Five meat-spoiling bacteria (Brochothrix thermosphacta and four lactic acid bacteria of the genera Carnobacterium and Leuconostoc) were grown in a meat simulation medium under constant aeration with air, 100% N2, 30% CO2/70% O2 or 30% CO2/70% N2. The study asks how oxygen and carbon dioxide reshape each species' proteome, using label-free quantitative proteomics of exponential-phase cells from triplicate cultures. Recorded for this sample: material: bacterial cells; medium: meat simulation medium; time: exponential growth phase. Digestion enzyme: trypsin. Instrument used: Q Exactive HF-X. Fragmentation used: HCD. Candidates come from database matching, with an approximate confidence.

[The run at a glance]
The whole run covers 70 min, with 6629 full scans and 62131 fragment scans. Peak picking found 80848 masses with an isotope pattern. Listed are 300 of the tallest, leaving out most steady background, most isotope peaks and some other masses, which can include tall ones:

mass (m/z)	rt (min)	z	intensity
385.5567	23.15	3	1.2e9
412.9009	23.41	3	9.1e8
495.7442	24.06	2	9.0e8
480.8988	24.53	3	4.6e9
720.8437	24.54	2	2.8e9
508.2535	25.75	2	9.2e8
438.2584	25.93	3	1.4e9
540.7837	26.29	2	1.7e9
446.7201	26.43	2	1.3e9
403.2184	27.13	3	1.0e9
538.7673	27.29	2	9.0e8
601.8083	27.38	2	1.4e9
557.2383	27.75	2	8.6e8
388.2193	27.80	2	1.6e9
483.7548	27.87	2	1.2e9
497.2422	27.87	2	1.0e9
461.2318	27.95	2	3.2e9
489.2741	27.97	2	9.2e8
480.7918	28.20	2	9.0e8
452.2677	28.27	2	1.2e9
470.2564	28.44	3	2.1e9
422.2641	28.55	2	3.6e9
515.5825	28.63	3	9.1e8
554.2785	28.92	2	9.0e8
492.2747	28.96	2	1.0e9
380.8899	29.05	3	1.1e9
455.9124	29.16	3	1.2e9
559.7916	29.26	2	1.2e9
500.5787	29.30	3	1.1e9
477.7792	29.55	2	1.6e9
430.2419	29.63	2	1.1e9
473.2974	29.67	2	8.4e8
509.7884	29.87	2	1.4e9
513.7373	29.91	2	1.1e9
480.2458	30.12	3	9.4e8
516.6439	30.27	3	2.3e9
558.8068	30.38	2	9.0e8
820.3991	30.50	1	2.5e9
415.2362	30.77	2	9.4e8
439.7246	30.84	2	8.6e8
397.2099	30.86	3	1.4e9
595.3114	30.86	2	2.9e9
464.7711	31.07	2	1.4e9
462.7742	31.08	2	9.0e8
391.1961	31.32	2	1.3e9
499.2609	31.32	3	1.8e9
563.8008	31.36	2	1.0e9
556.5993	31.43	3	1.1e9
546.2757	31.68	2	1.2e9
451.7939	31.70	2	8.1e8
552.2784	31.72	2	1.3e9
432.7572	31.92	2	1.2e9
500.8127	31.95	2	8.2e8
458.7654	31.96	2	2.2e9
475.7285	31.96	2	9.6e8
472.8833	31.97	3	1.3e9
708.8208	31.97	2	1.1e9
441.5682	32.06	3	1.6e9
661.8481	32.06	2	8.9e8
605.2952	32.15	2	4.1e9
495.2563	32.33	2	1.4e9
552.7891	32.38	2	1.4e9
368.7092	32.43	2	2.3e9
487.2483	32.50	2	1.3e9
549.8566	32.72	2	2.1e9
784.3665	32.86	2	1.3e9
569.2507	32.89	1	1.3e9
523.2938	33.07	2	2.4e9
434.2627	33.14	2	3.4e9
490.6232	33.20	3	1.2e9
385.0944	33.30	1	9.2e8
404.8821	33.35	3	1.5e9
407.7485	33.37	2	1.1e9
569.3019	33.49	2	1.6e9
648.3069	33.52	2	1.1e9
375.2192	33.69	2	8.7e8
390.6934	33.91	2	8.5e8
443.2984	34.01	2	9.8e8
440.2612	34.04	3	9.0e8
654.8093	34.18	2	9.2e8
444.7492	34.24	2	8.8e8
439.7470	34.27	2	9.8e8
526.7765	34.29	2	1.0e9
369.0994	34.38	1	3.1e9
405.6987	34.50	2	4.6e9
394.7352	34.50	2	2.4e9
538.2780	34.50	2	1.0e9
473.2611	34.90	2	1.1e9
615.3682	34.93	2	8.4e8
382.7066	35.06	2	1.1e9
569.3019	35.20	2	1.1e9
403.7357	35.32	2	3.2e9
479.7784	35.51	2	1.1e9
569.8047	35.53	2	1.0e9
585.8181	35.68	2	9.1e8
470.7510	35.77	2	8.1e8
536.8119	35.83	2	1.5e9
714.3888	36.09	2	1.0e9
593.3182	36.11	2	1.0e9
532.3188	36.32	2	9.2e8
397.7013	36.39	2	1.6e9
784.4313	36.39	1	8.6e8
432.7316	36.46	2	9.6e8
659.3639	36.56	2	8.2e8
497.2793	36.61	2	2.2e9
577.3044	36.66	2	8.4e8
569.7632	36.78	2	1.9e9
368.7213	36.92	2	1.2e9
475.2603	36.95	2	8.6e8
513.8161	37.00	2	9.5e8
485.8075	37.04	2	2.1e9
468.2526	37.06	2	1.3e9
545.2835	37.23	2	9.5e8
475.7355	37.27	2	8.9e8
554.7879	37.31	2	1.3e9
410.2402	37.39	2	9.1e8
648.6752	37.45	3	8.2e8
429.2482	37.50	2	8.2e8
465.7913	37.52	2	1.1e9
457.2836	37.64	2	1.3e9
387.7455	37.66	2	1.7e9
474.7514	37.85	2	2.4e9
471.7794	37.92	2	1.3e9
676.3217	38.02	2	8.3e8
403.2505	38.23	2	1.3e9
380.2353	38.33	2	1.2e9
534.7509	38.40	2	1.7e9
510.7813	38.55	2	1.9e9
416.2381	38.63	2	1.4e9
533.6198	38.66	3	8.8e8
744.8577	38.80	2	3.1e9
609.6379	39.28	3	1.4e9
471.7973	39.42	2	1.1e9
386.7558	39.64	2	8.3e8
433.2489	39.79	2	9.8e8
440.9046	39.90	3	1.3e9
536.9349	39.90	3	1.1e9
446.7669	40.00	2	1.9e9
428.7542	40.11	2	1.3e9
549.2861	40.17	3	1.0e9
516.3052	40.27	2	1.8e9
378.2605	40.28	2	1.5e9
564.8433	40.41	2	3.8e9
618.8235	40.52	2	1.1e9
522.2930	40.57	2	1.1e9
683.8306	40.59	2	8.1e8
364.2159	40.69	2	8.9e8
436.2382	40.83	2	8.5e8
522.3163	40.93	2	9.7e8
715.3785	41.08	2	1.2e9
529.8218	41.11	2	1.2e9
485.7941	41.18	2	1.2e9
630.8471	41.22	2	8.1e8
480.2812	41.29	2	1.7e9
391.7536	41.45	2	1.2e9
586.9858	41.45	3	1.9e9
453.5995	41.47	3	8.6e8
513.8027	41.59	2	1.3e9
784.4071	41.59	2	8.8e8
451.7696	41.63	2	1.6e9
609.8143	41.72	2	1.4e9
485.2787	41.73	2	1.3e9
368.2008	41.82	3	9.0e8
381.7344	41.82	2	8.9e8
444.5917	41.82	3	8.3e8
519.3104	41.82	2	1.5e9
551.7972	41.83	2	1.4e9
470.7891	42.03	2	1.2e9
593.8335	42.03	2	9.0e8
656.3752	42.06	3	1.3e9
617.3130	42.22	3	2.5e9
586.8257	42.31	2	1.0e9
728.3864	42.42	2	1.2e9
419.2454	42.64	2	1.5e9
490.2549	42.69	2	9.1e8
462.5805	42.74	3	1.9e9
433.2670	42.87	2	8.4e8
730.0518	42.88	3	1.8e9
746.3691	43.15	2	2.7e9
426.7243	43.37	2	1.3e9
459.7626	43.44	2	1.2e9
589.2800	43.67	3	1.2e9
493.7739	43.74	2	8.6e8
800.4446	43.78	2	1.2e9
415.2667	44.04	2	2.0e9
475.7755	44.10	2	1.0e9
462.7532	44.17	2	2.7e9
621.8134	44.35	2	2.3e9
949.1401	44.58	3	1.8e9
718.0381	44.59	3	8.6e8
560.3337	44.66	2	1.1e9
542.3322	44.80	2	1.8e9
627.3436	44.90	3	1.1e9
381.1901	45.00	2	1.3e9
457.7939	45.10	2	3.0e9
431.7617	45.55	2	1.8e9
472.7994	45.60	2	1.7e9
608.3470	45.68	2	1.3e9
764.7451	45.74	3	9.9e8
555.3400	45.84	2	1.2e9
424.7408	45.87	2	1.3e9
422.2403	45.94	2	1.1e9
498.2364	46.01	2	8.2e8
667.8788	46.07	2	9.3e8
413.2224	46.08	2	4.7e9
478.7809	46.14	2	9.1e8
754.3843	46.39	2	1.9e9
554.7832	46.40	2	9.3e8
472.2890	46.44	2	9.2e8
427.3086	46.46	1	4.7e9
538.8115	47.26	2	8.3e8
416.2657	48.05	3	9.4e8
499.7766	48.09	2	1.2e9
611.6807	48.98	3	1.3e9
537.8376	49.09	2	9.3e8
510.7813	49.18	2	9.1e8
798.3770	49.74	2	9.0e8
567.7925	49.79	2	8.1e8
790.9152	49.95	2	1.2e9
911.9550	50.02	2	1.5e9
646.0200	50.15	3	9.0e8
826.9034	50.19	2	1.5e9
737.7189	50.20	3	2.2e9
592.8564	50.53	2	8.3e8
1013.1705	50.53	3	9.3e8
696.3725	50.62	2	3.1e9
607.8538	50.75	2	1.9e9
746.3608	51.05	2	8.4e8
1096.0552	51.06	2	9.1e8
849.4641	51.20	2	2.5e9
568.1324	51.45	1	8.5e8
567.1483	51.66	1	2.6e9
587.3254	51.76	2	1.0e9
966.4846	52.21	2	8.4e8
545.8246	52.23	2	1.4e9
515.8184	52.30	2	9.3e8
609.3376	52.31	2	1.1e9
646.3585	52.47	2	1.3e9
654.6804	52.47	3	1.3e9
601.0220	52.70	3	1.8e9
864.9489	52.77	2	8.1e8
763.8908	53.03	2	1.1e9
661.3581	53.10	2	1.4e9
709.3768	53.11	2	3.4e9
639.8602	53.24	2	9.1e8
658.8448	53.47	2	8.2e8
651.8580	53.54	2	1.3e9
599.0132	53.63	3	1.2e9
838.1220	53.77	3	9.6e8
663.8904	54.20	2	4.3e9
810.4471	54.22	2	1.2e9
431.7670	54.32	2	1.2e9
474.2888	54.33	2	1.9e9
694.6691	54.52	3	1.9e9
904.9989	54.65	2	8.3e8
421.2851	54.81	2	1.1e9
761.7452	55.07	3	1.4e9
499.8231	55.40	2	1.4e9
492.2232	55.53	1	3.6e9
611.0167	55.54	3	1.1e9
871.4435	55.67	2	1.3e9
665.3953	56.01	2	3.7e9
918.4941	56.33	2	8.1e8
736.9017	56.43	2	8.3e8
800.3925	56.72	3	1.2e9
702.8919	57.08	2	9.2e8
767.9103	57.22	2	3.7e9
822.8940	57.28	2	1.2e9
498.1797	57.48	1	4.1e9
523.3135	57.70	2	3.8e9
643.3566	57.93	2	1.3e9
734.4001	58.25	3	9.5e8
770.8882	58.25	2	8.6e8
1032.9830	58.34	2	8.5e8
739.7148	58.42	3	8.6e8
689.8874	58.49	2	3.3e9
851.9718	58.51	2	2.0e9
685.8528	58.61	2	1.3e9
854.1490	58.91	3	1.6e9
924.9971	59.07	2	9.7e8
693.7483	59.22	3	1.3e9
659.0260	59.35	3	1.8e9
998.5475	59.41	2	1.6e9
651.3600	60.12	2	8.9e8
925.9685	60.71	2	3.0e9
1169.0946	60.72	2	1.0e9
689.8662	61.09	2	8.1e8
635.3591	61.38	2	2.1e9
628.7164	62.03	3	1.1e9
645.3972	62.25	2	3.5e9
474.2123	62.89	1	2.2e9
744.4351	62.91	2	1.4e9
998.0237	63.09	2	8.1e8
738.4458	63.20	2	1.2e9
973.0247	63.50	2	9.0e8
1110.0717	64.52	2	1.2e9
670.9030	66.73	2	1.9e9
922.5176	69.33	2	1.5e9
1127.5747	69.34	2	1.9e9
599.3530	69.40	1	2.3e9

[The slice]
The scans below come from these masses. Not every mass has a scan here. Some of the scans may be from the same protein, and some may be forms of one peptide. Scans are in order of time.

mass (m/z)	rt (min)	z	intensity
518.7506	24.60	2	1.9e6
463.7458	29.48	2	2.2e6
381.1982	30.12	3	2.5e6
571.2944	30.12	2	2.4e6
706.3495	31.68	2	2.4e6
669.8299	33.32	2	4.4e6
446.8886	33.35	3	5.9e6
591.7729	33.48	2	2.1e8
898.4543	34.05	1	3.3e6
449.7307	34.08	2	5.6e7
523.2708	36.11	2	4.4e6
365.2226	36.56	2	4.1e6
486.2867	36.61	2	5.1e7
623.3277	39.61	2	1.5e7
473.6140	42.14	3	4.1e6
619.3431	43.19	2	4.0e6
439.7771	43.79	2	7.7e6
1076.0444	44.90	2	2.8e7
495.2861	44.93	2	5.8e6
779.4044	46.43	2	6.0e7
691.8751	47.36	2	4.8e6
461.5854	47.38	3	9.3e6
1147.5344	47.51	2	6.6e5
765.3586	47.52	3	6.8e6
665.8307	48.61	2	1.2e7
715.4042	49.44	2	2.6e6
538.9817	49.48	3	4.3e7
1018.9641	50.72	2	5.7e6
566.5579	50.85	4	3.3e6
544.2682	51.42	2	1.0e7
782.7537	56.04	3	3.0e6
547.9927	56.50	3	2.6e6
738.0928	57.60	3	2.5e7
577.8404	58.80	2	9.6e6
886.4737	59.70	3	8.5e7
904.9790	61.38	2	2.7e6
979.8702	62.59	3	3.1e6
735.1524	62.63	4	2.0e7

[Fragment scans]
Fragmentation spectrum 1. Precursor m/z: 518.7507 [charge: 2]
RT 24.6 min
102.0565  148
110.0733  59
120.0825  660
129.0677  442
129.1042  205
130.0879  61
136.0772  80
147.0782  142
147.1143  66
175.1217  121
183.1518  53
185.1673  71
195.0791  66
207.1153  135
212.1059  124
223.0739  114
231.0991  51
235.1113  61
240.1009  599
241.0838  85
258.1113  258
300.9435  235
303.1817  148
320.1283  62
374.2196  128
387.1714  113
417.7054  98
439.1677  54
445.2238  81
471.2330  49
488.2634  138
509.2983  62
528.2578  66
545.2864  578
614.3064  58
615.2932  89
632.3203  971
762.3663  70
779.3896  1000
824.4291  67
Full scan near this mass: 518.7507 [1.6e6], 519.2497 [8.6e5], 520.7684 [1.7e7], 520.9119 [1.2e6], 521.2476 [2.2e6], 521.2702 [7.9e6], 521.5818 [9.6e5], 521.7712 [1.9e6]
Peptide candidates:
1. EQFSGNAGAR - 99%
Assigned peaks:
mz,ion
779.3896,y8
632.3203,y7
120.0825,F immonium
240.1009,b2-H2O
545.2864,y6
129.0677,int AG
258.1113,b2
303.1817,y3
102.0565,a1
488.2634,y5
207.1153,int FS-CO
374.2196,y4
175.1217,y1
387.1714,b3-H2O
615.2932,y7-NH3
241.0838,b2-NH3
445.2238,y9-H2O^2+
762.3663,y8-NH3
528.2578,y6-NH3
235.1113,int FS
614.3064,y7-H2O
471.2330,y5-NH3

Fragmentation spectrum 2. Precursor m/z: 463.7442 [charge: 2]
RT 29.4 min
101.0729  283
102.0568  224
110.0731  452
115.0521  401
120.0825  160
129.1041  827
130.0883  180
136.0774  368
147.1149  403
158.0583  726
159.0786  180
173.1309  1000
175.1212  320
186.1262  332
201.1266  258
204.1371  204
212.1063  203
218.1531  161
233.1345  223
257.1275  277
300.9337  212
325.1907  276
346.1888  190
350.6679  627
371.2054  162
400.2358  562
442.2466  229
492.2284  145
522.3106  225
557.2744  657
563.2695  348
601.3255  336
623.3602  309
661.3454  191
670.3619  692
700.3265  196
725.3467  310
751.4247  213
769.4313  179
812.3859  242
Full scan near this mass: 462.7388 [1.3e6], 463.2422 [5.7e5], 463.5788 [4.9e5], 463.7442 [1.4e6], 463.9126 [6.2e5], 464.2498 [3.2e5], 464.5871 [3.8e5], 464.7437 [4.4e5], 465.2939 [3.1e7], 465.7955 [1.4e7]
Peptide candidates:
1. SSQTYLAR picked at isotope +1 - 50%
2. VTGFTDSAK picked at isotope +1 - 5%
3. other - 45%
Assigned peaks (top candidate):
mz,ion
136.0774,Y immonium
175.1212,y1
623.3602,y5
522.3106,y4
751.4247,y6

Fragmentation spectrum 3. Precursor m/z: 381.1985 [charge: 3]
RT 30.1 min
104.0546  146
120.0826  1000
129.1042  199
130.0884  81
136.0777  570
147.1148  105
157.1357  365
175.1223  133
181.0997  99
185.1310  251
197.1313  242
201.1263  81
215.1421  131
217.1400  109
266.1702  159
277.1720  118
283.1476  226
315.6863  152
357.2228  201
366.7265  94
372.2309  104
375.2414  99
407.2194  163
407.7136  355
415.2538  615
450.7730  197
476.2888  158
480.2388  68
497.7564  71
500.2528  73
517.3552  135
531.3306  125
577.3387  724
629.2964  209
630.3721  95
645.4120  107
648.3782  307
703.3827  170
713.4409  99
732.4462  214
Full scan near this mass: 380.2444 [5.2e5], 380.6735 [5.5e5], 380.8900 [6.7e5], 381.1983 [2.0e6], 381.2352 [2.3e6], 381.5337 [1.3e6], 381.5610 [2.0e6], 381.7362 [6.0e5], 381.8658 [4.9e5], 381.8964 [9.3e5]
Peptide candidates:
1. FYQGDIRDK - 99%
Assigned peaks:
mz,ion
120.0826,F immonium
136.0777,Y immonium
407.7136,y7-NH3^2+
283.1476,a2
129.1042,y1-H2O
703.3827,y6
407.2194,y7-H2O^2+
266.1702,y4^2+
531.3306,y4
147.1148,y1
130.0884,y1-NH3
500.2528,int DIRD
497.7564,y8^2+

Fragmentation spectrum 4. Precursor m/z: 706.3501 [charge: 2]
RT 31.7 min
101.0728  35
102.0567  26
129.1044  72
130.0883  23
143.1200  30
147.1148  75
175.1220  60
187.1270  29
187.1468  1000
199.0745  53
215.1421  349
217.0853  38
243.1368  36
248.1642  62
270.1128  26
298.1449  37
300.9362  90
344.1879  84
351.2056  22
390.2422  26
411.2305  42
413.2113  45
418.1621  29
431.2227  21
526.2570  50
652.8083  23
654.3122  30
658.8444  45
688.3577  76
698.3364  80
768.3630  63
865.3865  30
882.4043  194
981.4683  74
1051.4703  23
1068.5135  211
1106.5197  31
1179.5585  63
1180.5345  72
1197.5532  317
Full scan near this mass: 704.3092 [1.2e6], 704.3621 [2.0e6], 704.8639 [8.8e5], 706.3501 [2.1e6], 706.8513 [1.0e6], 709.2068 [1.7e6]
Peptide candidates:
1. TIESVNNQDYTK - 99%
Assigned peaks:
mz,ion
187.1468,a2
215.1421,b2
1197.5532,y10
1068.5135,y9
882.4043,y7
344.1879,b3
147.1148,y1
981.4683,y8
129.1044,y1-H2O
1180.5345,y10-NH3
768.3630,y6
1179.5585,y10-H2O
248.1642,y2
199.0745,int ES-H2O
526.2570,y4
413.2113,b4-H2O
411.2305,y3
217.0853,int ES
243.1368,int IE
101.0728,Q immonium
654.3122,y5
865.3865,y7-NH3
102.0567,E immonium
130.0883,y1-NH3
1051.4703,y9-NH3
431.2227,b4

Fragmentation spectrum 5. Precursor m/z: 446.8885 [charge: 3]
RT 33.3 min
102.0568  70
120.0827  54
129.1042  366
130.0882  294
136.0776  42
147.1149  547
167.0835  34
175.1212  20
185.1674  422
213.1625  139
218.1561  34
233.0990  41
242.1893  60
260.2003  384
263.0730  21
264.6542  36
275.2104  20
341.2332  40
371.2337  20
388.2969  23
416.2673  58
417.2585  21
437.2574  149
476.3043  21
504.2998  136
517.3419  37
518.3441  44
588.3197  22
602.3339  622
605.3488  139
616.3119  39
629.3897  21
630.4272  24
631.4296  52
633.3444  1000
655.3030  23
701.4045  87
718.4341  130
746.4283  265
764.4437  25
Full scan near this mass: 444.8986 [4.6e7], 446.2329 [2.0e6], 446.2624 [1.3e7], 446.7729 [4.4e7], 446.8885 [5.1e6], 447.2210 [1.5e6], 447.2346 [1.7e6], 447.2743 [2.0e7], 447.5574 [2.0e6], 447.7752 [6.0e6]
Peptide candidates:
1. TGHFIQDTYEK - 60%
2. other - 40%
Assigned peaks:
mz,ion
147.1149,y1
130.0882,y1-NH3
120.0827,F immonium
136.0776,Y immonium
655.3030,y5

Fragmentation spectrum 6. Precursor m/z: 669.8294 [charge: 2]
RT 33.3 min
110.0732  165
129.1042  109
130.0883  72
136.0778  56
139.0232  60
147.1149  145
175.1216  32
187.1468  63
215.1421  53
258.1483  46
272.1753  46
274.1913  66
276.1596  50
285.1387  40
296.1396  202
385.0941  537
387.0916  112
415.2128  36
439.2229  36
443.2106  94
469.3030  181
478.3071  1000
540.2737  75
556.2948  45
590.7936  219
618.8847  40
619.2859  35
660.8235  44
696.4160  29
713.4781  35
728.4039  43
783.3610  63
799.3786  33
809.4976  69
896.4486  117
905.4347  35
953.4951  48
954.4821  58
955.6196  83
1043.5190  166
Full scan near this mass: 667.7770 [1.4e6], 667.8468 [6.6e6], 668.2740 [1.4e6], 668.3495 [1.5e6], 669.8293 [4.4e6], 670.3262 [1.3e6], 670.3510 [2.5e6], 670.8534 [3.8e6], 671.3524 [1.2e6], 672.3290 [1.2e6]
Peptide candidates:
1. TGHFIQDTYEK - 99%
Assigned peaks:
mz,ion
590.7936,y9^2+
296.1396,b3
1043.5190,y8
110.0732,H immonium
147.1149,y1
896.4486,y7
129.1042,y1-H2O
443.2106,b4
540.2737,y4
130.0883,y1-NH3
783.3610,y6
136.0778,Y immonium
276.1596,y2
258.1483,y2-H2O
556.2948,b5
660.8235,p-H2O^2+
415.2128,a4
439.2229,y3
799.3786,b7

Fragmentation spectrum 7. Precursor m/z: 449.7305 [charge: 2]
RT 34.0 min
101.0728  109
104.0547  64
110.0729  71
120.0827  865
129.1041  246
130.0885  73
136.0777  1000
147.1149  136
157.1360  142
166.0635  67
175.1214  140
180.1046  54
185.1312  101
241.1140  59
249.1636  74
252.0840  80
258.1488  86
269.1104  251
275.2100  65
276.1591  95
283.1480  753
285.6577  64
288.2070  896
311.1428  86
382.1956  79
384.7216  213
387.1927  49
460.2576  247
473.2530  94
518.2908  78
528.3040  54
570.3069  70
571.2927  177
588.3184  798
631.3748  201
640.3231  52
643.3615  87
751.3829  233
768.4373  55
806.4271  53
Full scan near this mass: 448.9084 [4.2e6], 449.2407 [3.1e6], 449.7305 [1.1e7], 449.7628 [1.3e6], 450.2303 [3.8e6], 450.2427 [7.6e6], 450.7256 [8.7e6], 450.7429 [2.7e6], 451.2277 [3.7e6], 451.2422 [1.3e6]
Peptide candidates:
1. FYQGDIR - 99%
Assigned peaks:
mz,ion
136.0777,Y immonium
288.2070,y2
120.0827,F immonium
588.3184,y5
283.1480,a2
460.2576,y4
751.3829,y6
571.2927,y5-NH3
175.1214,y1
101.0728,Q immonium
311.1428,b2
570.3069,y5-H2O
285.6577,y5-H2O^2+

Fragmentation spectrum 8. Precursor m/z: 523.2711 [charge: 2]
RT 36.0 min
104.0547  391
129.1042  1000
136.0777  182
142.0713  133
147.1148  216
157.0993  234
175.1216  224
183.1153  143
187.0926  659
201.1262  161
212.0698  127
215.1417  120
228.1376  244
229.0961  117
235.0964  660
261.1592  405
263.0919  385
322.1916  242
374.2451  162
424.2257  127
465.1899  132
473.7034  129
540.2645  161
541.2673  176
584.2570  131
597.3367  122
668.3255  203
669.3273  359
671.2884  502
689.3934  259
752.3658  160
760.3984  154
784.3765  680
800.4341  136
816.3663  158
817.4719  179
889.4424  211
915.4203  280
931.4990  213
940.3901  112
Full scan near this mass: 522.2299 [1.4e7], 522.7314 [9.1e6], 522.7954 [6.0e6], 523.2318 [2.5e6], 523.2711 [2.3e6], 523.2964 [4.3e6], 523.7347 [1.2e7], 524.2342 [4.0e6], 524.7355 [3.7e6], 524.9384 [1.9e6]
Peptide candidates:
1. GVEYSYTVK - 90%
Assigned peaks:
mz,ion
129.1042,a2
157.0993,b2
147.1148,y1
889.4424,y7
136.0777,Y immonium
760.3984,y6

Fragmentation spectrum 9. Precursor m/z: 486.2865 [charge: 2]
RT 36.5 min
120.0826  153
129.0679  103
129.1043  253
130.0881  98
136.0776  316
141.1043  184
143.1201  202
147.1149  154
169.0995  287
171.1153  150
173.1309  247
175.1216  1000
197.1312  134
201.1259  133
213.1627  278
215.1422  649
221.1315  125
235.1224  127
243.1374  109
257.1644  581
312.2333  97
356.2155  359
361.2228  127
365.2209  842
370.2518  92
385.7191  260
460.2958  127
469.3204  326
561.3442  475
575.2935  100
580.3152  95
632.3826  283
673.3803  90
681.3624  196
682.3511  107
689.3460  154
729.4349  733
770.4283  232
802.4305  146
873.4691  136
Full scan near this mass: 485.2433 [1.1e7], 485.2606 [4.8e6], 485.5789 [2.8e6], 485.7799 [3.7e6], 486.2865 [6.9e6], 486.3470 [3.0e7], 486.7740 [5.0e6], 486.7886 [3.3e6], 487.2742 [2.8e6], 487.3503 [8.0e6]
Peptide candidates:
1. EIPATVVSR - 99%
Assigned peaks:
mz,ion
175.1216,y1
365.2209,y7^2+
729.4349,y7
215.1422,a2
561.3442,y5
356.2155,y7-H2O^2+
169.0995,int PA
632.3826,y6
173.1309,int TV-CO
141.1043,int PA-CO
201.1259,int TV
361.2228,y3
460.2958,y4
243.1374,b2

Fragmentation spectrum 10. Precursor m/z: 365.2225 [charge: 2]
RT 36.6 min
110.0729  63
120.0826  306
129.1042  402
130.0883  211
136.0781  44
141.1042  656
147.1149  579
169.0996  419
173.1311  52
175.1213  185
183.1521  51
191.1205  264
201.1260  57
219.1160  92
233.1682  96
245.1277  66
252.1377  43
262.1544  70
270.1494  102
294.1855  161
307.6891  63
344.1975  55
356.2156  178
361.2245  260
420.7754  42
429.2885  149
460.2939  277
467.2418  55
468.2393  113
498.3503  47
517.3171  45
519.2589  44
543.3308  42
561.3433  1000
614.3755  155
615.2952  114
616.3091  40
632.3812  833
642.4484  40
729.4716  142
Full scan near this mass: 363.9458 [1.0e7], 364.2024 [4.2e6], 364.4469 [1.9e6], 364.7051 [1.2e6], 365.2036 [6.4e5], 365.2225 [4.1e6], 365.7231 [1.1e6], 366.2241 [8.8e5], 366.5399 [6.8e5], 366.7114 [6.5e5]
Compared with scan 9, the neutral mass is about 242.13 Da lighter. Recurring here: scan 9's y1, y3, y4, y5 and y6.
Peptide candidates:
1. PATVVSR - 99%
Assigned peaks:
mz,ion
561.3433,y5
632.3812,y6
141.1042,a2
169.0996,b2
460.2939,y4
361.2245,y3
175.1213,y1
356.2156,p-H2O^2+
614.3755,y6-H2O
270.1494,b3
262.1544,y2
245.1277,y2-NH3
307.6891,y6-H2O^2+
201.1260,int TV
344.1975,y3-NH3
173.1311,int TV-CO
252.1377,b3-H2O
543.3308,y5-H2O

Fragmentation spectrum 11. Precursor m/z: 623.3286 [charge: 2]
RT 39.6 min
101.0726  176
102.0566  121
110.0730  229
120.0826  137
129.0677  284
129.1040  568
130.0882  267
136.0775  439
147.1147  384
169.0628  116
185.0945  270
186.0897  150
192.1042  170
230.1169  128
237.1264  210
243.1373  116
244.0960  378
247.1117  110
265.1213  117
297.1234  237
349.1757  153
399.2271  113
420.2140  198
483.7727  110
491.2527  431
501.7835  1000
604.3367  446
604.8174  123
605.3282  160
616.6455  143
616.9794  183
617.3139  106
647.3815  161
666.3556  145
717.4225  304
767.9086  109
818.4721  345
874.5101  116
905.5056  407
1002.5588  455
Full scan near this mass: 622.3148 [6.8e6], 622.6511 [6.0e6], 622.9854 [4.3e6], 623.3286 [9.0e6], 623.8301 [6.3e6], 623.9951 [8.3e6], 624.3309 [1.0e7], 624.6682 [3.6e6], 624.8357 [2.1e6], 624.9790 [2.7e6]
Peptide candidates:
1. AGDPSTLIAASDK - 99%
Assigned peaks:
mz,ion
501.7835,y10^2+
129.1040,y1-H2O
1002.5588,y10
604.3367,y6
491.2527,y5
905.5056,y9
147.1147,y1
244.0960,b3
818.4721,y8
717.4225,y7
129.0677,b2
185.0945,int PS
130.0882,y1-NH3
420.2140,y4
101.0726,a2
349.1757,y3
230.1169,int AAS
399.2271,int PSTL

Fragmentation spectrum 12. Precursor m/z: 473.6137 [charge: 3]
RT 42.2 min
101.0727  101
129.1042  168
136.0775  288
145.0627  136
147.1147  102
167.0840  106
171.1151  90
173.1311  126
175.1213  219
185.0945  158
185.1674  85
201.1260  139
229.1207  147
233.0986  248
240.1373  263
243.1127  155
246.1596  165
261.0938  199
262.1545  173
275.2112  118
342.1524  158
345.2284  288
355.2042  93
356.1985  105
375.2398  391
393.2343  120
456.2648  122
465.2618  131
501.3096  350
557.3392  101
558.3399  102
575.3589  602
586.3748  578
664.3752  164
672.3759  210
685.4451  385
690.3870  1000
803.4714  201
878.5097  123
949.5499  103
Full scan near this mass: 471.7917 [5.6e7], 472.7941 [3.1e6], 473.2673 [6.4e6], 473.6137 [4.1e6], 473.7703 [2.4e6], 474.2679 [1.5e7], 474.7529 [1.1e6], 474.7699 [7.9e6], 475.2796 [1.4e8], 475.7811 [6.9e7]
Peptide candidates:
1. LGGQLATLYPEKK picked at isotope +1 - 99%
Assigned peaks:
mz,ion
501.3096,y4
136.0775,Y immonium
129.1042,y1-H2O
664.3752,y5
878.5097,y7
275.2112,y2
356.1985,b4
949.5499,y8
147.1147,y1
101.0727,Q immonium
171.1151,b2

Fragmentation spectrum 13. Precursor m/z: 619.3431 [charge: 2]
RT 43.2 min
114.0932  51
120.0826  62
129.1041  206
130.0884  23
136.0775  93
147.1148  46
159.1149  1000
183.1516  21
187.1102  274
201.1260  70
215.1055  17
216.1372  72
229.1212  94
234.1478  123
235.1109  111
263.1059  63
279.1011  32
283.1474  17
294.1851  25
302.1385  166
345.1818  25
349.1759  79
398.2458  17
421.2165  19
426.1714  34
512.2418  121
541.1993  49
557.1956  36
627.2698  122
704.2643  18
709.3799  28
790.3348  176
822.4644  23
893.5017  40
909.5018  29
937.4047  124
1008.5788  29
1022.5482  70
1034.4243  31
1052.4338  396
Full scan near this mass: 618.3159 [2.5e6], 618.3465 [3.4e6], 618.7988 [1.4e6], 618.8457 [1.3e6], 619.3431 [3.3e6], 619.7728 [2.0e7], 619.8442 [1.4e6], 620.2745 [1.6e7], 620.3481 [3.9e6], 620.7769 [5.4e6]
Peptide candidates:
1. SKEALMNVAFK - 90%
Assigned peaks:
mz,ion
129.1041,y1-H2O
216.1372,b2
1022.5482,y9
120.0826,F immonium
147.1148,y1
893.5017,y8
709.3799,y6
294.1851,y2
345.1818,b3
130.0884,y1-NH3
822.4644,y7
Probable co-eluting peptide: SVDFYDYDSK (2+), giving b2 187.1102, y2 234.1478, b3 302.1385, y3 349.1759, y4 512.2418, y5 627.2698, y6 790.3348, y7 937.4047, y8 1052.4338

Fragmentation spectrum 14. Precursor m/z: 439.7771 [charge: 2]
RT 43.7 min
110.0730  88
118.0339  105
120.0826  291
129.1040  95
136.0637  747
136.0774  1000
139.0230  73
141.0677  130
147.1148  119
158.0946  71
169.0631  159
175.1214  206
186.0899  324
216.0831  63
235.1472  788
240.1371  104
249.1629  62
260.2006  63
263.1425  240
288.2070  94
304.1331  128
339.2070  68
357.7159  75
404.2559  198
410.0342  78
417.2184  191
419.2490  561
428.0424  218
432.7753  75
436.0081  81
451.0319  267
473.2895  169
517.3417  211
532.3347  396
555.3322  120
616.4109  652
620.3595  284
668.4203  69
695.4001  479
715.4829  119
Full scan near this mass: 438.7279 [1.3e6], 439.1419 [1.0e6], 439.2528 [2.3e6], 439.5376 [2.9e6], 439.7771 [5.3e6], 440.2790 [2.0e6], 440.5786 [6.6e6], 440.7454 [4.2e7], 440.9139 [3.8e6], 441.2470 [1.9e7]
Peptide candidates:
1. YVVIGSIK - 99%
Assigned peaks:
mz,ion
136.0774,Y immonium
235.1472,a2
616.4109,y6
263.1425,b2
517.3417,y5
404.2559,y4
147.1148,y1
715.4829,y7
129.1040,y1-H2O
260.2006,y2

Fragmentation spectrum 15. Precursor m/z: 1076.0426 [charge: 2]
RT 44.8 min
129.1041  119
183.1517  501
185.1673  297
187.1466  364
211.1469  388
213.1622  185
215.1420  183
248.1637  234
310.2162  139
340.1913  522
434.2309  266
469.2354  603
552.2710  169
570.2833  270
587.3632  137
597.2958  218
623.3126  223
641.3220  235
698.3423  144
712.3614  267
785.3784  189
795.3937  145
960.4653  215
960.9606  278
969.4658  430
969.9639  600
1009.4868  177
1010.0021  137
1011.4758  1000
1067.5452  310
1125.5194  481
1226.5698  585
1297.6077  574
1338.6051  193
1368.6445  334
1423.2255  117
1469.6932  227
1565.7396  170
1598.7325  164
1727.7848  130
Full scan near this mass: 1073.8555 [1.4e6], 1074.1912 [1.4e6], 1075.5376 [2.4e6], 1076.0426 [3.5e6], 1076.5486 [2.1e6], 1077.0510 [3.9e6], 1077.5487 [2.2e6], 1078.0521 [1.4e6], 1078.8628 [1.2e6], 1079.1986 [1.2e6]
Peptide candidates:
1. VIPIEETAATNPESTYGETK picked at isotope +1 - 99%
Assigned peaks:
mz,ion
1011.4758,y9
469.2354,int PIEE
969.9639,y18^2+ iso1
1226.5698,y11
1297.6077,y12
340.1913,int PIE
183.1517,int IP-CO
1125.5194,y10
969.4658,y18^2+
211.1469,int IP
1368.6445,y13
185.1673,a2
960.9606,y18-H2O^2+ iso1
570.2833,int PIEET
434.2309,y4
641.3220,int PIEETA
248.1637,y2
1469.6932,y14
597.2958,y5
960.4653,y18-H2O^2+
785.3784,y7
213.1622,b2
1598.7325,y15
698.3423,y6
310.2162,b3
1727.7848,y16
129.1041,y1-H2O

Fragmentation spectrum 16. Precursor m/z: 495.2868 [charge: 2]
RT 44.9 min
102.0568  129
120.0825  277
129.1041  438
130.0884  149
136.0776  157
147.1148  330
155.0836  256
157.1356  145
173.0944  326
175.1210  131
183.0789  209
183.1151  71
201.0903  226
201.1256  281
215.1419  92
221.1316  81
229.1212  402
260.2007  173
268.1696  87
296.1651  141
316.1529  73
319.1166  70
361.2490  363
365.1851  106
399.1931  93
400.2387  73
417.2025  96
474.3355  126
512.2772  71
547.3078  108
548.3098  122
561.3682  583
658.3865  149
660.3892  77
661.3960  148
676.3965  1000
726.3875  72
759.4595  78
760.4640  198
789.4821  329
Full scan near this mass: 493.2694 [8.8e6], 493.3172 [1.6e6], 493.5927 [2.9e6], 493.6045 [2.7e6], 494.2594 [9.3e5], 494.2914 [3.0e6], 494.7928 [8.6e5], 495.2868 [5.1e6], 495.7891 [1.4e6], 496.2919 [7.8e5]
Peptide candidates:
1. EALDSITLK - 99%
Assigned peaks:
mz,ion
676.3965,y6
561.3682,y5
129.1041,y1-H2O
229.1212,int LD
361.2490,y3
147.1148,y1
789.4821,y7
173.0944,a2
201.1256,int SI
201.0903,b2
183.0789,b2-H2O
260.2007,y2
130.0884,y1-NH3
658.3865,y6-H2O
296.1651,b3-H2O
102.0568,a1
474.3355,y4
417.2025,int DSIT
215.1419,int IT
316.1529,int LDS
183.1151,int SI-H2O

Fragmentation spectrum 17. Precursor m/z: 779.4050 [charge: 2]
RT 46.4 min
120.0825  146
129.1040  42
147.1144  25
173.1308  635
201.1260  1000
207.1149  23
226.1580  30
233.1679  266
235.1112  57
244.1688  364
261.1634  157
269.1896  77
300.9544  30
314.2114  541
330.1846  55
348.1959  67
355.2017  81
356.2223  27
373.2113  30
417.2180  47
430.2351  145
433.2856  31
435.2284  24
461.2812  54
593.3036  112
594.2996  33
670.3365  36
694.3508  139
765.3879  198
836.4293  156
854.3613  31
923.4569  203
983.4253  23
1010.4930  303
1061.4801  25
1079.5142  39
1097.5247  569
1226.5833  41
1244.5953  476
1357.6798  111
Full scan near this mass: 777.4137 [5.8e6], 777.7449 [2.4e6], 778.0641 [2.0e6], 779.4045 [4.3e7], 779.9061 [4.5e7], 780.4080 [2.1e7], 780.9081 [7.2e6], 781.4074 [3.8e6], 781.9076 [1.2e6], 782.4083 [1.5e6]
Peptide candidates:
1. SIIFSSSAATYGEPK - 99%
Assigned peaks:
mz,ion
201.1260,b2
173.1308,a2
1097.5247,y11
314.2114,b3
1244.5953,y12
244.1688,y2
1010.4930,y10
233.1679,int IF-CO
923.4569,y9
765.3879,y7
261.1634,int IF
836.4293,y8
120.0825,F immonium
430.2351,y4
694.3508,y6
593.3036,y5
1357.6798,y13
355.2017,y3-H2O
348.1959,int IFS
235.1112,int FS
330.1846,int IFS-H2O
461.2812,b4
129.1040,y1-H2O
1226.5833,y12-H2O
1079.5142,y11-H2O
670.3365,y13-H2O^2+
433.2856,a4
226.1580,y2-H2O
373.2113,y3
147.1144,y1
435.2284,int IFSS
207.1149,int FS-CO

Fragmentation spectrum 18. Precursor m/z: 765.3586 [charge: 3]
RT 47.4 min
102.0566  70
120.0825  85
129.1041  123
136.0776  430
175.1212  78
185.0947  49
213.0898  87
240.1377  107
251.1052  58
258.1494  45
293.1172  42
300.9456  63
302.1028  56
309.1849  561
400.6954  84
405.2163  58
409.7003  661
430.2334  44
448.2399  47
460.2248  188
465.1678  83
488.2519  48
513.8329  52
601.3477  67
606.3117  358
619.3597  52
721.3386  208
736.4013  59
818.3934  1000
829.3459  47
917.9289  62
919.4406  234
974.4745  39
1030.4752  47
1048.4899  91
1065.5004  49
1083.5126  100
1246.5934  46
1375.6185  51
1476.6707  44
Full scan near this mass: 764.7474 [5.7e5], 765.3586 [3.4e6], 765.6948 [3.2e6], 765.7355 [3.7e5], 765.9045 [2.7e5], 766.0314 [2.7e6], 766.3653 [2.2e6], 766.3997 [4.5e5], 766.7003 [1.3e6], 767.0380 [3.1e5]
Peptide candidates:
1. EKFTIYGEDYETPDGTC(+57.02)IR - 99%
Assigned peaks:
mz,ion
818.3934,y7
409.7003,y7^2+
136.0776,Y immonium
606.3117,y5
919.4406,y8
721.3386,y6
460.2248,y8^2+
240.1377,b2-H2O
1083.5126,b9
1048.4899,y9
213.0898,int PD
120.0825,F immonium
400.6954,y7-H2O^2+
465.1678,int YGED
175.1212,y1
102.0566,a1
601.3477,b5-H2O
405.2163,b3
302.1028,int GED
1375.6185,b11
1065.5004,b9-H2O
185.0947,int PD-CO
488.2519,b4-H2O
1030.4752,y9-H2O
448.2399,y3
258.1494,b2
1476.6707,b12
293.1172,int YE

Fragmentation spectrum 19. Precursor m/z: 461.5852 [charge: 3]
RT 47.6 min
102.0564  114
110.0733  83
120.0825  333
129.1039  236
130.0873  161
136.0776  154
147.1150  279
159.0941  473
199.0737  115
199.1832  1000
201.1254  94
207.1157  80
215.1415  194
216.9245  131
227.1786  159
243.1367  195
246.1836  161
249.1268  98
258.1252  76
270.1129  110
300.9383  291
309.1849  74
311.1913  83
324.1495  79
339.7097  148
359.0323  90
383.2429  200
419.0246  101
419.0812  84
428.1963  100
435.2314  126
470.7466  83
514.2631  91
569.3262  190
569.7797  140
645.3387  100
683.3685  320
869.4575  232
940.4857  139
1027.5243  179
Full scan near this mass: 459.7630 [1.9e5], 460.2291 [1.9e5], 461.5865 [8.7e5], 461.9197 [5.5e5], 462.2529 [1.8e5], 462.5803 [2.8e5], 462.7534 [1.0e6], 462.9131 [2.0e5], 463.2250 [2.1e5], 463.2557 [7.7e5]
Peptide candidates:
1. IIESAWNWHVK - 99%
Assigned peaks:
mz,ion
199.1832,a2
159.0941,W immonium
683.3685,y5
147.1150,y1
129.1039,y1-H2O
869.4575,y6
383.2429,y3
243.1367,int IE
215.1415,int IE-CO
569.3262,y4
1027.5243,y8
246.1836,y2
130.0873,y1-NH3
227.1786,b2
569.7797,y9-H2O^2+
940.4857,y7
435.2314,y6^2+
102.0564,E immonium
514.2631,y8^2+
110.0733,H immonium
470.7466,y7^2+
324.1495,int WH
258.1252,int AW

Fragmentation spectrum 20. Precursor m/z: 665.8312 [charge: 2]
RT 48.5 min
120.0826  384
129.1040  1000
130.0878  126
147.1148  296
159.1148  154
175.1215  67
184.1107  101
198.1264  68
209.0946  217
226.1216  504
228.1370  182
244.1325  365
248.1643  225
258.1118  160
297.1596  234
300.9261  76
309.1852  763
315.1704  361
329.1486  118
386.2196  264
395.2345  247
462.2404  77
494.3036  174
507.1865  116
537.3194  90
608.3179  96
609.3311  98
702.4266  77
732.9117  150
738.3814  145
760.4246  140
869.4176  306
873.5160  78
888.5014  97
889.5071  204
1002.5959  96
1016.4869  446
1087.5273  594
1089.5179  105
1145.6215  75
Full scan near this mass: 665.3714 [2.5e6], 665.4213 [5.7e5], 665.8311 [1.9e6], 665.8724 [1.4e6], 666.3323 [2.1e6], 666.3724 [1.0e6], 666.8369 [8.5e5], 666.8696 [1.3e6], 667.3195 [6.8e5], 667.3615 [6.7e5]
Peptide candidates:
1. DKAFMEDVFTK - 99%
Assigned peaks:
mz,ion
129.1040,y1-H2O
1087.5273,y9
226.1216,b2-H2O
1016.4869,y8
120.0826,F immonium
244.1325,b2
315.1704,b3
869.4176,y7
147.1148,y1
395.2345,y3
297.1596,b3-H2O
248.1643,y2
494.3036,y4
738.3814,y6
130.0878,y1-NH3
609.3311,y5
608.3179,y10^2+
462.2404,b4
Probable co-eluting peptide: AGEALWDKLAGAK (2+), giving b3 258.1118, b4 329.1486, y7 702.4266, y8 888.5014

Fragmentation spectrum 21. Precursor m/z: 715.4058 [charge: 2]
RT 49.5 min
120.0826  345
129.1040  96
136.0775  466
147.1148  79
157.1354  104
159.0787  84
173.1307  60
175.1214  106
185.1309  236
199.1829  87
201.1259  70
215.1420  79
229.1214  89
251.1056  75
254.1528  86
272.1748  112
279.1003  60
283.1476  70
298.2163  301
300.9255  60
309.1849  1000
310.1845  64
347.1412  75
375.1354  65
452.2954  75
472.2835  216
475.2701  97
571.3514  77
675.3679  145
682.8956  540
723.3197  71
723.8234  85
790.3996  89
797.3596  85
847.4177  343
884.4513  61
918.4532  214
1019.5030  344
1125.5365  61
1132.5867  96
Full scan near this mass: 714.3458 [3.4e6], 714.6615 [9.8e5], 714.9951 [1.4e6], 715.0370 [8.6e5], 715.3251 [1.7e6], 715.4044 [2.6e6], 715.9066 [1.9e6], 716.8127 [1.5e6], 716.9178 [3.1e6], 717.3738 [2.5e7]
Peptide candidates:
1. AIIITAGN(+0.98)GAFQPR - 99%
Assigned peaks:
mz,ion
120.0826,F immonium
1019.5030,y10
847.4177,y8
298.2163,b3
185.1309,b2
918.4532,y9
675.3679,y6
272.1748,y2
175.1214,y1
157.1354,a2
1132.5867,y11
790.3996,y7

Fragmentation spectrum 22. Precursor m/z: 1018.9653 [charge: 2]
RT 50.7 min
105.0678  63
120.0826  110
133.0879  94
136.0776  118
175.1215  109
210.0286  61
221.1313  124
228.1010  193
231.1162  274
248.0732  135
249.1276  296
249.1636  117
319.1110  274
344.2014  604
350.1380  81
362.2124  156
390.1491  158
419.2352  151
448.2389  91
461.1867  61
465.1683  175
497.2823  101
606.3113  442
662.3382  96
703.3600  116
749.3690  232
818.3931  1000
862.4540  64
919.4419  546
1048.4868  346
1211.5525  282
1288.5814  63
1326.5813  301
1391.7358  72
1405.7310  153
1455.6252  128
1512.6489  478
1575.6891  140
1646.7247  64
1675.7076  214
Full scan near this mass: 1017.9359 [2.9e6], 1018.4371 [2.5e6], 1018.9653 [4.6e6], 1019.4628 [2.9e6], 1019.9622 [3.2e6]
Relative to scan 18, this peptide measures about 257.14 Da lighter. Shared peaks include that scan's y1, y3, y5, y7, y8 and y9.
Peptide candidates:
1. FTIYGEDYETPDGTC(+57.02)IR - 99%
Assigned peaks:
mz,ion
818.3931,y7
344.2014,b3-H2O
919.4419,y8
1512.6489,y13
606.3113,y5
1048.4868,y9
1326.5813,y11
249.1276,b2
1211.5525,y10
231.1162,b2-H2O
319.1110,int GTC(+57.02)
1675.7076,y14
465.1683,int YGED
362.2124,b3
1455.6252,y12
221.1313,a2
136.0776,Y immonium
120.0826,F immonium
175.1215,y1
448.2389,y3
350.1380,int YGE

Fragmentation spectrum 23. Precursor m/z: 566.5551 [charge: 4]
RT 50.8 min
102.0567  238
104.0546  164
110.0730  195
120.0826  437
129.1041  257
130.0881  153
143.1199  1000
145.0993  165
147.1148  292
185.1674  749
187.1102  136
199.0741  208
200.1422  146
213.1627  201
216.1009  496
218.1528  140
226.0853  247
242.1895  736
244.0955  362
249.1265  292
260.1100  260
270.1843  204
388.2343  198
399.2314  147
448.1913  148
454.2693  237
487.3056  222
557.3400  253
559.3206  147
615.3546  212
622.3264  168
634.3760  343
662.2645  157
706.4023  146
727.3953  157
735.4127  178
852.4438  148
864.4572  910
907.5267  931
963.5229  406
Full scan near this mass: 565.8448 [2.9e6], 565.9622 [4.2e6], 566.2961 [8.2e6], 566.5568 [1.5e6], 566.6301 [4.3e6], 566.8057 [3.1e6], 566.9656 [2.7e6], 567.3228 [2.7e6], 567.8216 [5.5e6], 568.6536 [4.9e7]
Peptide candidates:
1. LVEFAGAGHAPHIEQPMLFAK - 90%
Assigned peaks:
mz,ion
185.1674,a2
120.0826,F immonium
147.1148,y1
129.1041,y1-H2O
102.0567,E immonium
213.1627,b2
110.0730,H immonium
104.0546,M immonium
130.0881,y1-NH3
852.4438,y16^2+
200.1422,y2-H2O
706.4023,y6
218.1528,y2
Probable co-eluting peptide: M(+15.99)RDENLSSLFVVNR (3+), giving y3 388.2343, y4 487.3056, y5 634.3760, b5 662.2645

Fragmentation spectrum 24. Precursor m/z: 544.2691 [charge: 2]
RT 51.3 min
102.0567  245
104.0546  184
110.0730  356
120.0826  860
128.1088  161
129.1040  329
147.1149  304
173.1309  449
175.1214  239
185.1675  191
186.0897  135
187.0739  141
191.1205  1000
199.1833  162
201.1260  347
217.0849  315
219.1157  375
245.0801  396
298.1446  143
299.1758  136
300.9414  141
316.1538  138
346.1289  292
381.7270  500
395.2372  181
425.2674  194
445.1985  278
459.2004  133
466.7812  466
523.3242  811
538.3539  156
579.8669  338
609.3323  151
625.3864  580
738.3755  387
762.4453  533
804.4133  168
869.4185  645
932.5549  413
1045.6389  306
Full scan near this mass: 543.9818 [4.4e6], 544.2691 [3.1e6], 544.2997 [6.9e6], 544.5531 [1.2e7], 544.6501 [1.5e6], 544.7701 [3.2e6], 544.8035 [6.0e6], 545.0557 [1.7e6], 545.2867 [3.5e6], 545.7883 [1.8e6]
Compared with scan 20, the neutral mass is about 243.12 Da lighter. Recurring here: scan 20's y1, y3, y5, y6 and y7. Shifted by that mass: that scan's b4 to 219.1157 (b2 here).
Peptide candidates:
1. AFMEDVFTK - 99%
Assigned peaks:
mz,ion
191.1205,a2
120.0826,F immonium
869.4185,y7
738.3755,y6
219.1157,b2
129.1040,y1-H2O
147.1149,y1
102.0567,E immonium
104.0546,M immonium
395.2372,y3
609.3323,y5
Probable co-eluting peptide: ITDEISGDNAILGIHSIHLR (4+), giving y1 175.1214, y3 425.2674, y4 538.3539, y5 625.3864, y6 762.4453, y8 932.5549, y9 1045.6389

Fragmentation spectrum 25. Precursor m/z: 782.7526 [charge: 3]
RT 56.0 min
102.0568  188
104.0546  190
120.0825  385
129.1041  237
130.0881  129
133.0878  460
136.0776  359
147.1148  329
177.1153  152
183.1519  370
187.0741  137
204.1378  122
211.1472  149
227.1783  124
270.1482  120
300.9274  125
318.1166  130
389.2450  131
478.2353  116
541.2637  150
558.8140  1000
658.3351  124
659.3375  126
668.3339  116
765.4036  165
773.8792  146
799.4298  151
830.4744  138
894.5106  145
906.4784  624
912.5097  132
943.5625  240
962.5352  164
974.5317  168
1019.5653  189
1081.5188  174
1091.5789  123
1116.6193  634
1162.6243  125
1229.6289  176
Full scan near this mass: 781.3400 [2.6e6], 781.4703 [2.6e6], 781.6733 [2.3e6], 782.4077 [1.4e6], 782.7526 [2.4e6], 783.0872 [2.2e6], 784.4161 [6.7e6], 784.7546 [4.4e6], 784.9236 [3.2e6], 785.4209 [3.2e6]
Peptide candidates: unknown

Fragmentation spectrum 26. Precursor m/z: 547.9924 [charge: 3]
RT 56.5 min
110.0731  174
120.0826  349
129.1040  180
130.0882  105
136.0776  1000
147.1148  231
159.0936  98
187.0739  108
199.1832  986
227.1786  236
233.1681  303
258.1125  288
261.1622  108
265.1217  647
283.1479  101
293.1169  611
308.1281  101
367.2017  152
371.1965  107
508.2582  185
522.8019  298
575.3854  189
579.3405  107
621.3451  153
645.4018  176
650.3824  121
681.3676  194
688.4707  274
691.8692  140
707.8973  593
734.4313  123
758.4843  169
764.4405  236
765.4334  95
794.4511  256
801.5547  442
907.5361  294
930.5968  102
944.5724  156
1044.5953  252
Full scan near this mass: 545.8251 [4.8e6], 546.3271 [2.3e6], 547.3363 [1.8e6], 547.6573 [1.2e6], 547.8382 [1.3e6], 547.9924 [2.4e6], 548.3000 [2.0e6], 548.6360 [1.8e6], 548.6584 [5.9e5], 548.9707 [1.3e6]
Peptide candidates:
1. IIDAALHLISQVGYK picked at isotope +1 - 99%
Assigned peaks:
mz,ion
136.0776,Y immonium
199.1832,a2
707.8973,y13^2+
522.8019,y9^2+
907.5361,y8
258.1125,int DAA
794.4511,y7
1044.5953,y9
227.1786,b2
764.4405,y14^2+
147.1148,y1
681.3676,y6
129.1040,y1-H2O
110.0731,H immonium
367.2017,y3
734.4313,b7
650.3824,y12^2+
187.0739,int DA
371.1965,int IDAA
579.3405,y10^2+
130.0882,y1-NH3

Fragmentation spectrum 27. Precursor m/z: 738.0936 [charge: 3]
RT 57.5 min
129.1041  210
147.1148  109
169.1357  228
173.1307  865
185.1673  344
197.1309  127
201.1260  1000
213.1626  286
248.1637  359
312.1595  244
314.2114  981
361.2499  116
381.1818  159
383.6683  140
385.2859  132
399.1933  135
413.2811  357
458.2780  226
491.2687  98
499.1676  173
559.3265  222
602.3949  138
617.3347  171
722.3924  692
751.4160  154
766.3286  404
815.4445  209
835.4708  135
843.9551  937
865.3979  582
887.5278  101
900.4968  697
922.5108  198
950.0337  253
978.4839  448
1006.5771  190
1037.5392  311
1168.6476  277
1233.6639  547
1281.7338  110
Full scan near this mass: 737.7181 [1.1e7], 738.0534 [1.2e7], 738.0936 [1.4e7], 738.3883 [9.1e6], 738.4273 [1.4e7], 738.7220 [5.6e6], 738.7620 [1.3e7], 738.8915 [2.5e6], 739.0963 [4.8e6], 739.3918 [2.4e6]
Peptide candidates:
1. TVLVLGGAGYIGSHAVDQLITK - 99%
Assigned peaks:
mz,ion
201.1260,b2
314.2114,b3
843.9551,y17^2+
173.1307,a2
900.4968,y18^2+
248.1637,y2
413.2811,b4
185.1673,int VL-CO
213.1626,int VL
1168.6476,y11
950.0337,y19^2+
129.1041,y1-H2O
815.4445,y16^2+
1006.5771,y20^2+
751.4160,y14^2+
602.3949,y5
385.2859,a4
361.2499,y3
1281.7338,y12
147.1148,y1
887.5278,y8

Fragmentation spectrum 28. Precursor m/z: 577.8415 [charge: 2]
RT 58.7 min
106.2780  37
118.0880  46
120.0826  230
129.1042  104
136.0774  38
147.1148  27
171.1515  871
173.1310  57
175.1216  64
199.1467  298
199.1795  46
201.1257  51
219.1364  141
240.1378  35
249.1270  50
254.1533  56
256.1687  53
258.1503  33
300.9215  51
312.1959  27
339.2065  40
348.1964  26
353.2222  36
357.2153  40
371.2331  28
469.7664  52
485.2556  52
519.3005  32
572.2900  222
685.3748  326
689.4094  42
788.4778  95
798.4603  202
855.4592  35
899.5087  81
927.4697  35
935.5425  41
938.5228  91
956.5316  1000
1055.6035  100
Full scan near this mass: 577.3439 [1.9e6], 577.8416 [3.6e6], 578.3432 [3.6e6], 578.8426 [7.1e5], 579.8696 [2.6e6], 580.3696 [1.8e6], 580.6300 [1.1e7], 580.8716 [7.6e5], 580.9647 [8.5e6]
Peptide candidates:
1. VVGTLLSYFR - 99%
Assigned peaks:
mz,ion
956.5316,y8
171.1515,a2
685.3748,y5
199.1467,b2
120.0826,F immonium
572.2900,y4
798.4603,y6
1055.6035,y9
938.5228,y8-H2O
899.5087,y7
175.1216,y1
173.1310,int LS-CO
256.1687,b3
485.2556,y3
469.7664,y8-H2O^2+
201.1257,int LS
339.2065,b4-H2O
357.2153,b4
136.0774,Y immonium
240.1378,int VGT-H2O
258.1503,int VGT
519.3005,y9-H2O^2+
371.2331,int VGTL

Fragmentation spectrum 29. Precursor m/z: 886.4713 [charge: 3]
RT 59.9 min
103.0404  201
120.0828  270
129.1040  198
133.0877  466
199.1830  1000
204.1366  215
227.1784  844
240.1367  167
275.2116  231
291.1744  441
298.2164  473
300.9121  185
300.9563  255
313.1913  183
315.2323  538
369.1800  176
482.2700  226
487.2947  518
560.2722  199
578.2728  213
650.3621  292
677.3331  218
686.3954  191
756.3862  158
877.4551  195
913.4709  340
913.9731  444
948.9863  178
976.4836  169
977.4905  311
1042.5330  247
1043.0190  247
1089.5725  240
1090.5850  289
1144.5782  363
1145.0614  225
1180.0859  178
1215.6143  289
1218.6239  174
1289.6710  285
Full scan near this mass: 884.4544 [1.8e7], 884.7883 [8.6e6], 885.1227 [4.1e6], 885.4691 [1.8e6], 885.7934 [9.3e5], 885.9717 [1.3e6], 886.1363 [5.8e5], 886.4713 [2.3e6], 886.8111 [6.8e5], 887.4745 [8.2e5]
Peptide candidates:
1. LIAAGFGEAPTAINNAMSYIYPDKK picked at isotope +2 - 75%
2. LIAAGFGEAPTAINN(+0.98)AMSYIYPDKK picked at isotope +1 - 5%
3. LIAAGFGEAPTAIN(+0.98)NAMSYIYPDKK picked at isotope +1 - 5%
Assigned peaks (top candidate):
mz,ion
199.1830,a2
227.1784,b2
487.2947,y4
298.2164,b3
913.9731,y16^2+ iso1
1144.5782,y9
913.4709,y16^2+
650.3621,y5
1215.6143,y10
120.0828,F immonium
275.2116,y2
129.1040,y1-H2O
313.1913,int IAAG
948.9863,y17^2+

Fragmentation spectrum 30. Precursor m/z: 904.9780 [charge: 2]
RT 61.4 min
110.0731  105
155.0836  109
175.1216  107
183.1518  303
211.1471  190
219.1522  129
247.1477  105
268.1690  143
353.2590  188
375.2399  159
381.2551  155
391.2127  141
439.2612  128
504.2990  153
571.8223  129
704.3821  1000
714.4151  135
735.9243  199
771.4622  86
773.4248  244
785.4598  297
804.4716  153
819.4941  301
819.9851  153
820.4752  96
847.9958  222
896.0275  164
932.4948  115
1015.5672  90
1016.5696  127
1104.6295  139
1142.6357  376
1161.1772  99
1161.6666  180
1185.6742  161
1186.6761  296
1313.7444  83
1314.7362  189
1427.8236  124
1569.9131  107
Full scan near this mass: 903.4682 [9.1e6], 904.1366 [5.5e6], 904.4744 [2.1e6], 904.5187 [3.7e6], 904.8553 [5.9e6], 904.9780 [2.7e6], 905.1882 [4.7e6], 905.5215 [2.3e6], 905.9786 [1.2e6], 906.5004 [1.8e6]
Peptide candidates:
1. FVESWENLPLFATQK - 60%
2. other - 40%
Assigned peaks:
mz,ion
1142.6357,y10-H2O
804.4716,y7
219.1522,a2
571.8223,y10-H2O^2+
247.1477,b2

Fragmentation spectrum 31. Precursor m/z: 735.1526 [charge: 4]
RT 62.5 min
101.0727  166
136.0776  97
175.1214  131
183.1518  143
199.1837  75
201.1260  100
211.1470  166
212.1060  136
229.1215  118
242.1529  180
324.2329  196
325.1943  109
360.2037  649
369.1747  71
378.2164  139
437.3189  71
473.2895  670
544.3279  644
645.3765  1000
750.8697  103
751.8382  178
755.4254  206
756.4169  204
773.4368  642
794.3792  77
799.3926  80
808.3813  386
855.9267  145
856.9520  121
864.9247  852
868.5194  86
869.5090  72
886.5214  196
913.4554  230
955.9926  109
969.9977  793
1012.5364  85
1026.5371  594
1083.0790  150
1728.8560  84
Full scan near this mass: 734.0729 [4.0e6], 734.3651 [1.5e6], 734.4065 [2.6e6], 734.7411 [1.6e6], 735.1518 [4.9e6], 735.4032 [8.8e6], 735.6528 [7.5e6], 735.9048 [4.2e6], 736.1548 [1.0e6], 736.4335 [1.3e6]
Peptide candidates:
1. LDGTIGEDHNPESHLLPLILQTALGQR - 99%
Assigned peaks:
mz,ion
645.3765,y6
864.9247,b16^2+
969.9977,b18^2+
473.2895,y4
360.2037,y3
544.3279,y5
773.4368,y7
1026.5371,b19^2+
808.3813,b15^2+
913.4554,b17^2+
755.4254,y7-H2O
756.4169,y7-NH3
324.2329,int LLP
886.5214,y8
242.1529,int LQ
751.8382,b14^2+
101.0727,Q immonium
211.1470,int LP
1083.0790,b20^2+
855.9267,b16-H2O^2+
183.1518,int LP-CO
378.2164,y7-H2O^2+
212.1060,int NP
175.1214,y1
229.1215,b2
201.1260,a2
868.5194,y8-H2O
1728.8560,b16
437.3189,int LLPL

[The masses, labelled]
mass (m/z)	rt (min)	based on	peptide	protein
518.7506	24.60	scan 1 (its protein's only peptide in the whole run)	EQFSGNAGAR	plsY (rests on one peptide)
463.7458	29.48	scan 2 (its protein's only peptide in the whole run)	SSQTYLAR picked at isotope +1 (only a guess)	GNAT family N-acetyltransferase (A0AAW9KB32), if the peptide is right (rests on one peptide)
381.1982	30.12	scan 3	FYQGDIRDK	galE
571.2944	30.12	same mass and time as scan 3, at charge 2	FYQGDIRDK	galE
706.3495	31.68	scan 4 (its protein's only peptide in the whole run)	TIESVNNQDYTK	GNAT family N-acetyltransferase (A0AAW9KB32) (rests on one peptide)
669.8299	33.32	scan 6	TGHFIQDTYEK	TetR/AcrR family transcriptional regulator (A0AAW9JNT0)
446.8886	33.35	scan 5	TGHFIQDTYEK (uncertain)	TetR/AcrR family transcriptional regulator (A0AAW9JNT0), if the peptide is right
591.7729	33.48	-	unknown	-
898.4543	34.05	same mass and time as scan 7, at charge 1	FYQGDIR	galE
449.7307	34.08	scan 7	FYQGDIR	galE
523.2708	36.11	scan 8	GVEYSYTVK	menH
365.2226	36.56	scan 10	PATVVSR	galE
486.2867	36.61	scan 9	EIPATVVSR	galE
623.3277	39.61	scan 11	AGDPSTLIAASDK	galE
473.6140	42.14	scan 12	LGGQLATLYPEKK picked at isotope +1	Ferredoxin--NADP reductase (A0AAW9JNY8)
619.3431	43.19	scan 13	SKEALMNVAFK	TetR/AcrR family transcriptional regulator (A0AAW9JNT0)
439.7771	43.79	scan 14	YVVIGSIK	TetR/AcrR family transcriptional regulator (A0AAW9JNT0)
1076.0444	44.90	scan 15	VIPIEETAATNPESTYGETK picked at isotope +1	galE
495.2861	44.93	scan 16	EALDSITLK	Ferredoxin--NADP reductase (A0AAW9JNY8)
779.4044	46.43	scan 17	SIIFSSSAATYGEPK	galE
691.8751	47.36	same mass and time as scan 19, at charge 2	IIESAWNWHVK	galE
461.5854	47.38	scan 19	IIESAWNWHVK	galE
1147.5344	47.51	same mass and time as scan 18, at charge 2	EKFTIYGEDYETPDGTC(+57.02)IR	galE
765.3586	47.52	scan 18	EKFTIYGEDYETPDGTC(+57.02)IR	galE
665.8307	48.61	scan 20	DKAFMEDVFTK	galE
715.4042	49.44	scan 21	AIIITAGN(+0.98)GAFQPR	Ferredoxin--NADP reductase (A0AAW9JNY8)
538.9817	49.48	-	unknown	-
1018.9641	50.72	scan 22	FTIYGEDYETPDGTC(+57.02)IR	galE
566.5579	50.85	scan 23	LVEFAGAGHAPHIEQPMLFAK	menH
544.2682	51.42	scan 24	AFMEDVFTK	galE
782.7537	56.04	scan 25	unknown	-
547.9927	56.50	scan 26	IIDAALHLISQVGYK picked at isotope +1	TetR/AcrR family transcriptional regulator (A0AAW9JNT0)
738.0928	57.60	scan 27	TVLVLGGAGYIGSHAVDQLITK	galE
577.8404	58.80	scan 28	VVGTLLSYFR	DUF3284 domain-containing protein (A0AAW9JQB2)
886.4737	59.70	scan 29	LIAAGFGEAPTAINNAMSYIYPDKK picked at isotope +2 (uncertain)	Ferredoxin--NADP reductase (A0AAW9JNY8)
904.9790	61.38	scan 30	FVESWENLPLFATQK (uncertain)	menH, if the peptide is right
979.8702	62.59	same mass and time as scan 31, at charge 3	LDGTIGEDHNPESHLLPLILQTALGQR	a variant or close relative of galE
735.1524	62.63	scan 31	LDGTIGEDHNPESHLLPLILQTALGQR	a variant or close relative of galE

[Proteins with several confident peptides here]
- Scans 3, 7, 9, 10, 11, 15, 17, 18, 19, 20, 22, 24, 27 and 31: 14 peptides of UDP-glucose 4-epimerase (galE, A0AAW9JYU7) or of its close relatives.
- Scans 6, 13, 14 and 26: 4 peptides of TetR/AcrR family transcriptional regulator (RAK27_06385, A0AAW9JNT0). These scans cover residues 19-33, 57-67, 95-105 and 108-115 of its 203 residues. Scan 5 may belong here too.
- Scans 8 and 23: 2 peptides of Putative 2-succinyl-6-hydroxy-2,4-cyclohexadiene-1-carboxylate synthase (menH, A0AAW9K6U6). These scans cover residues 7-15 and 243-263 of its 273 residues. Scan 30 may belong here too.
- Scans 12, 16, 21 and 29: 4 peptides of Ferredoxin--NADP reductase (RAK27_00045, A0AAW9JNY8). These scans cover residues 42-54, 114-127, 220-228 and 296-320 of its 330 residues.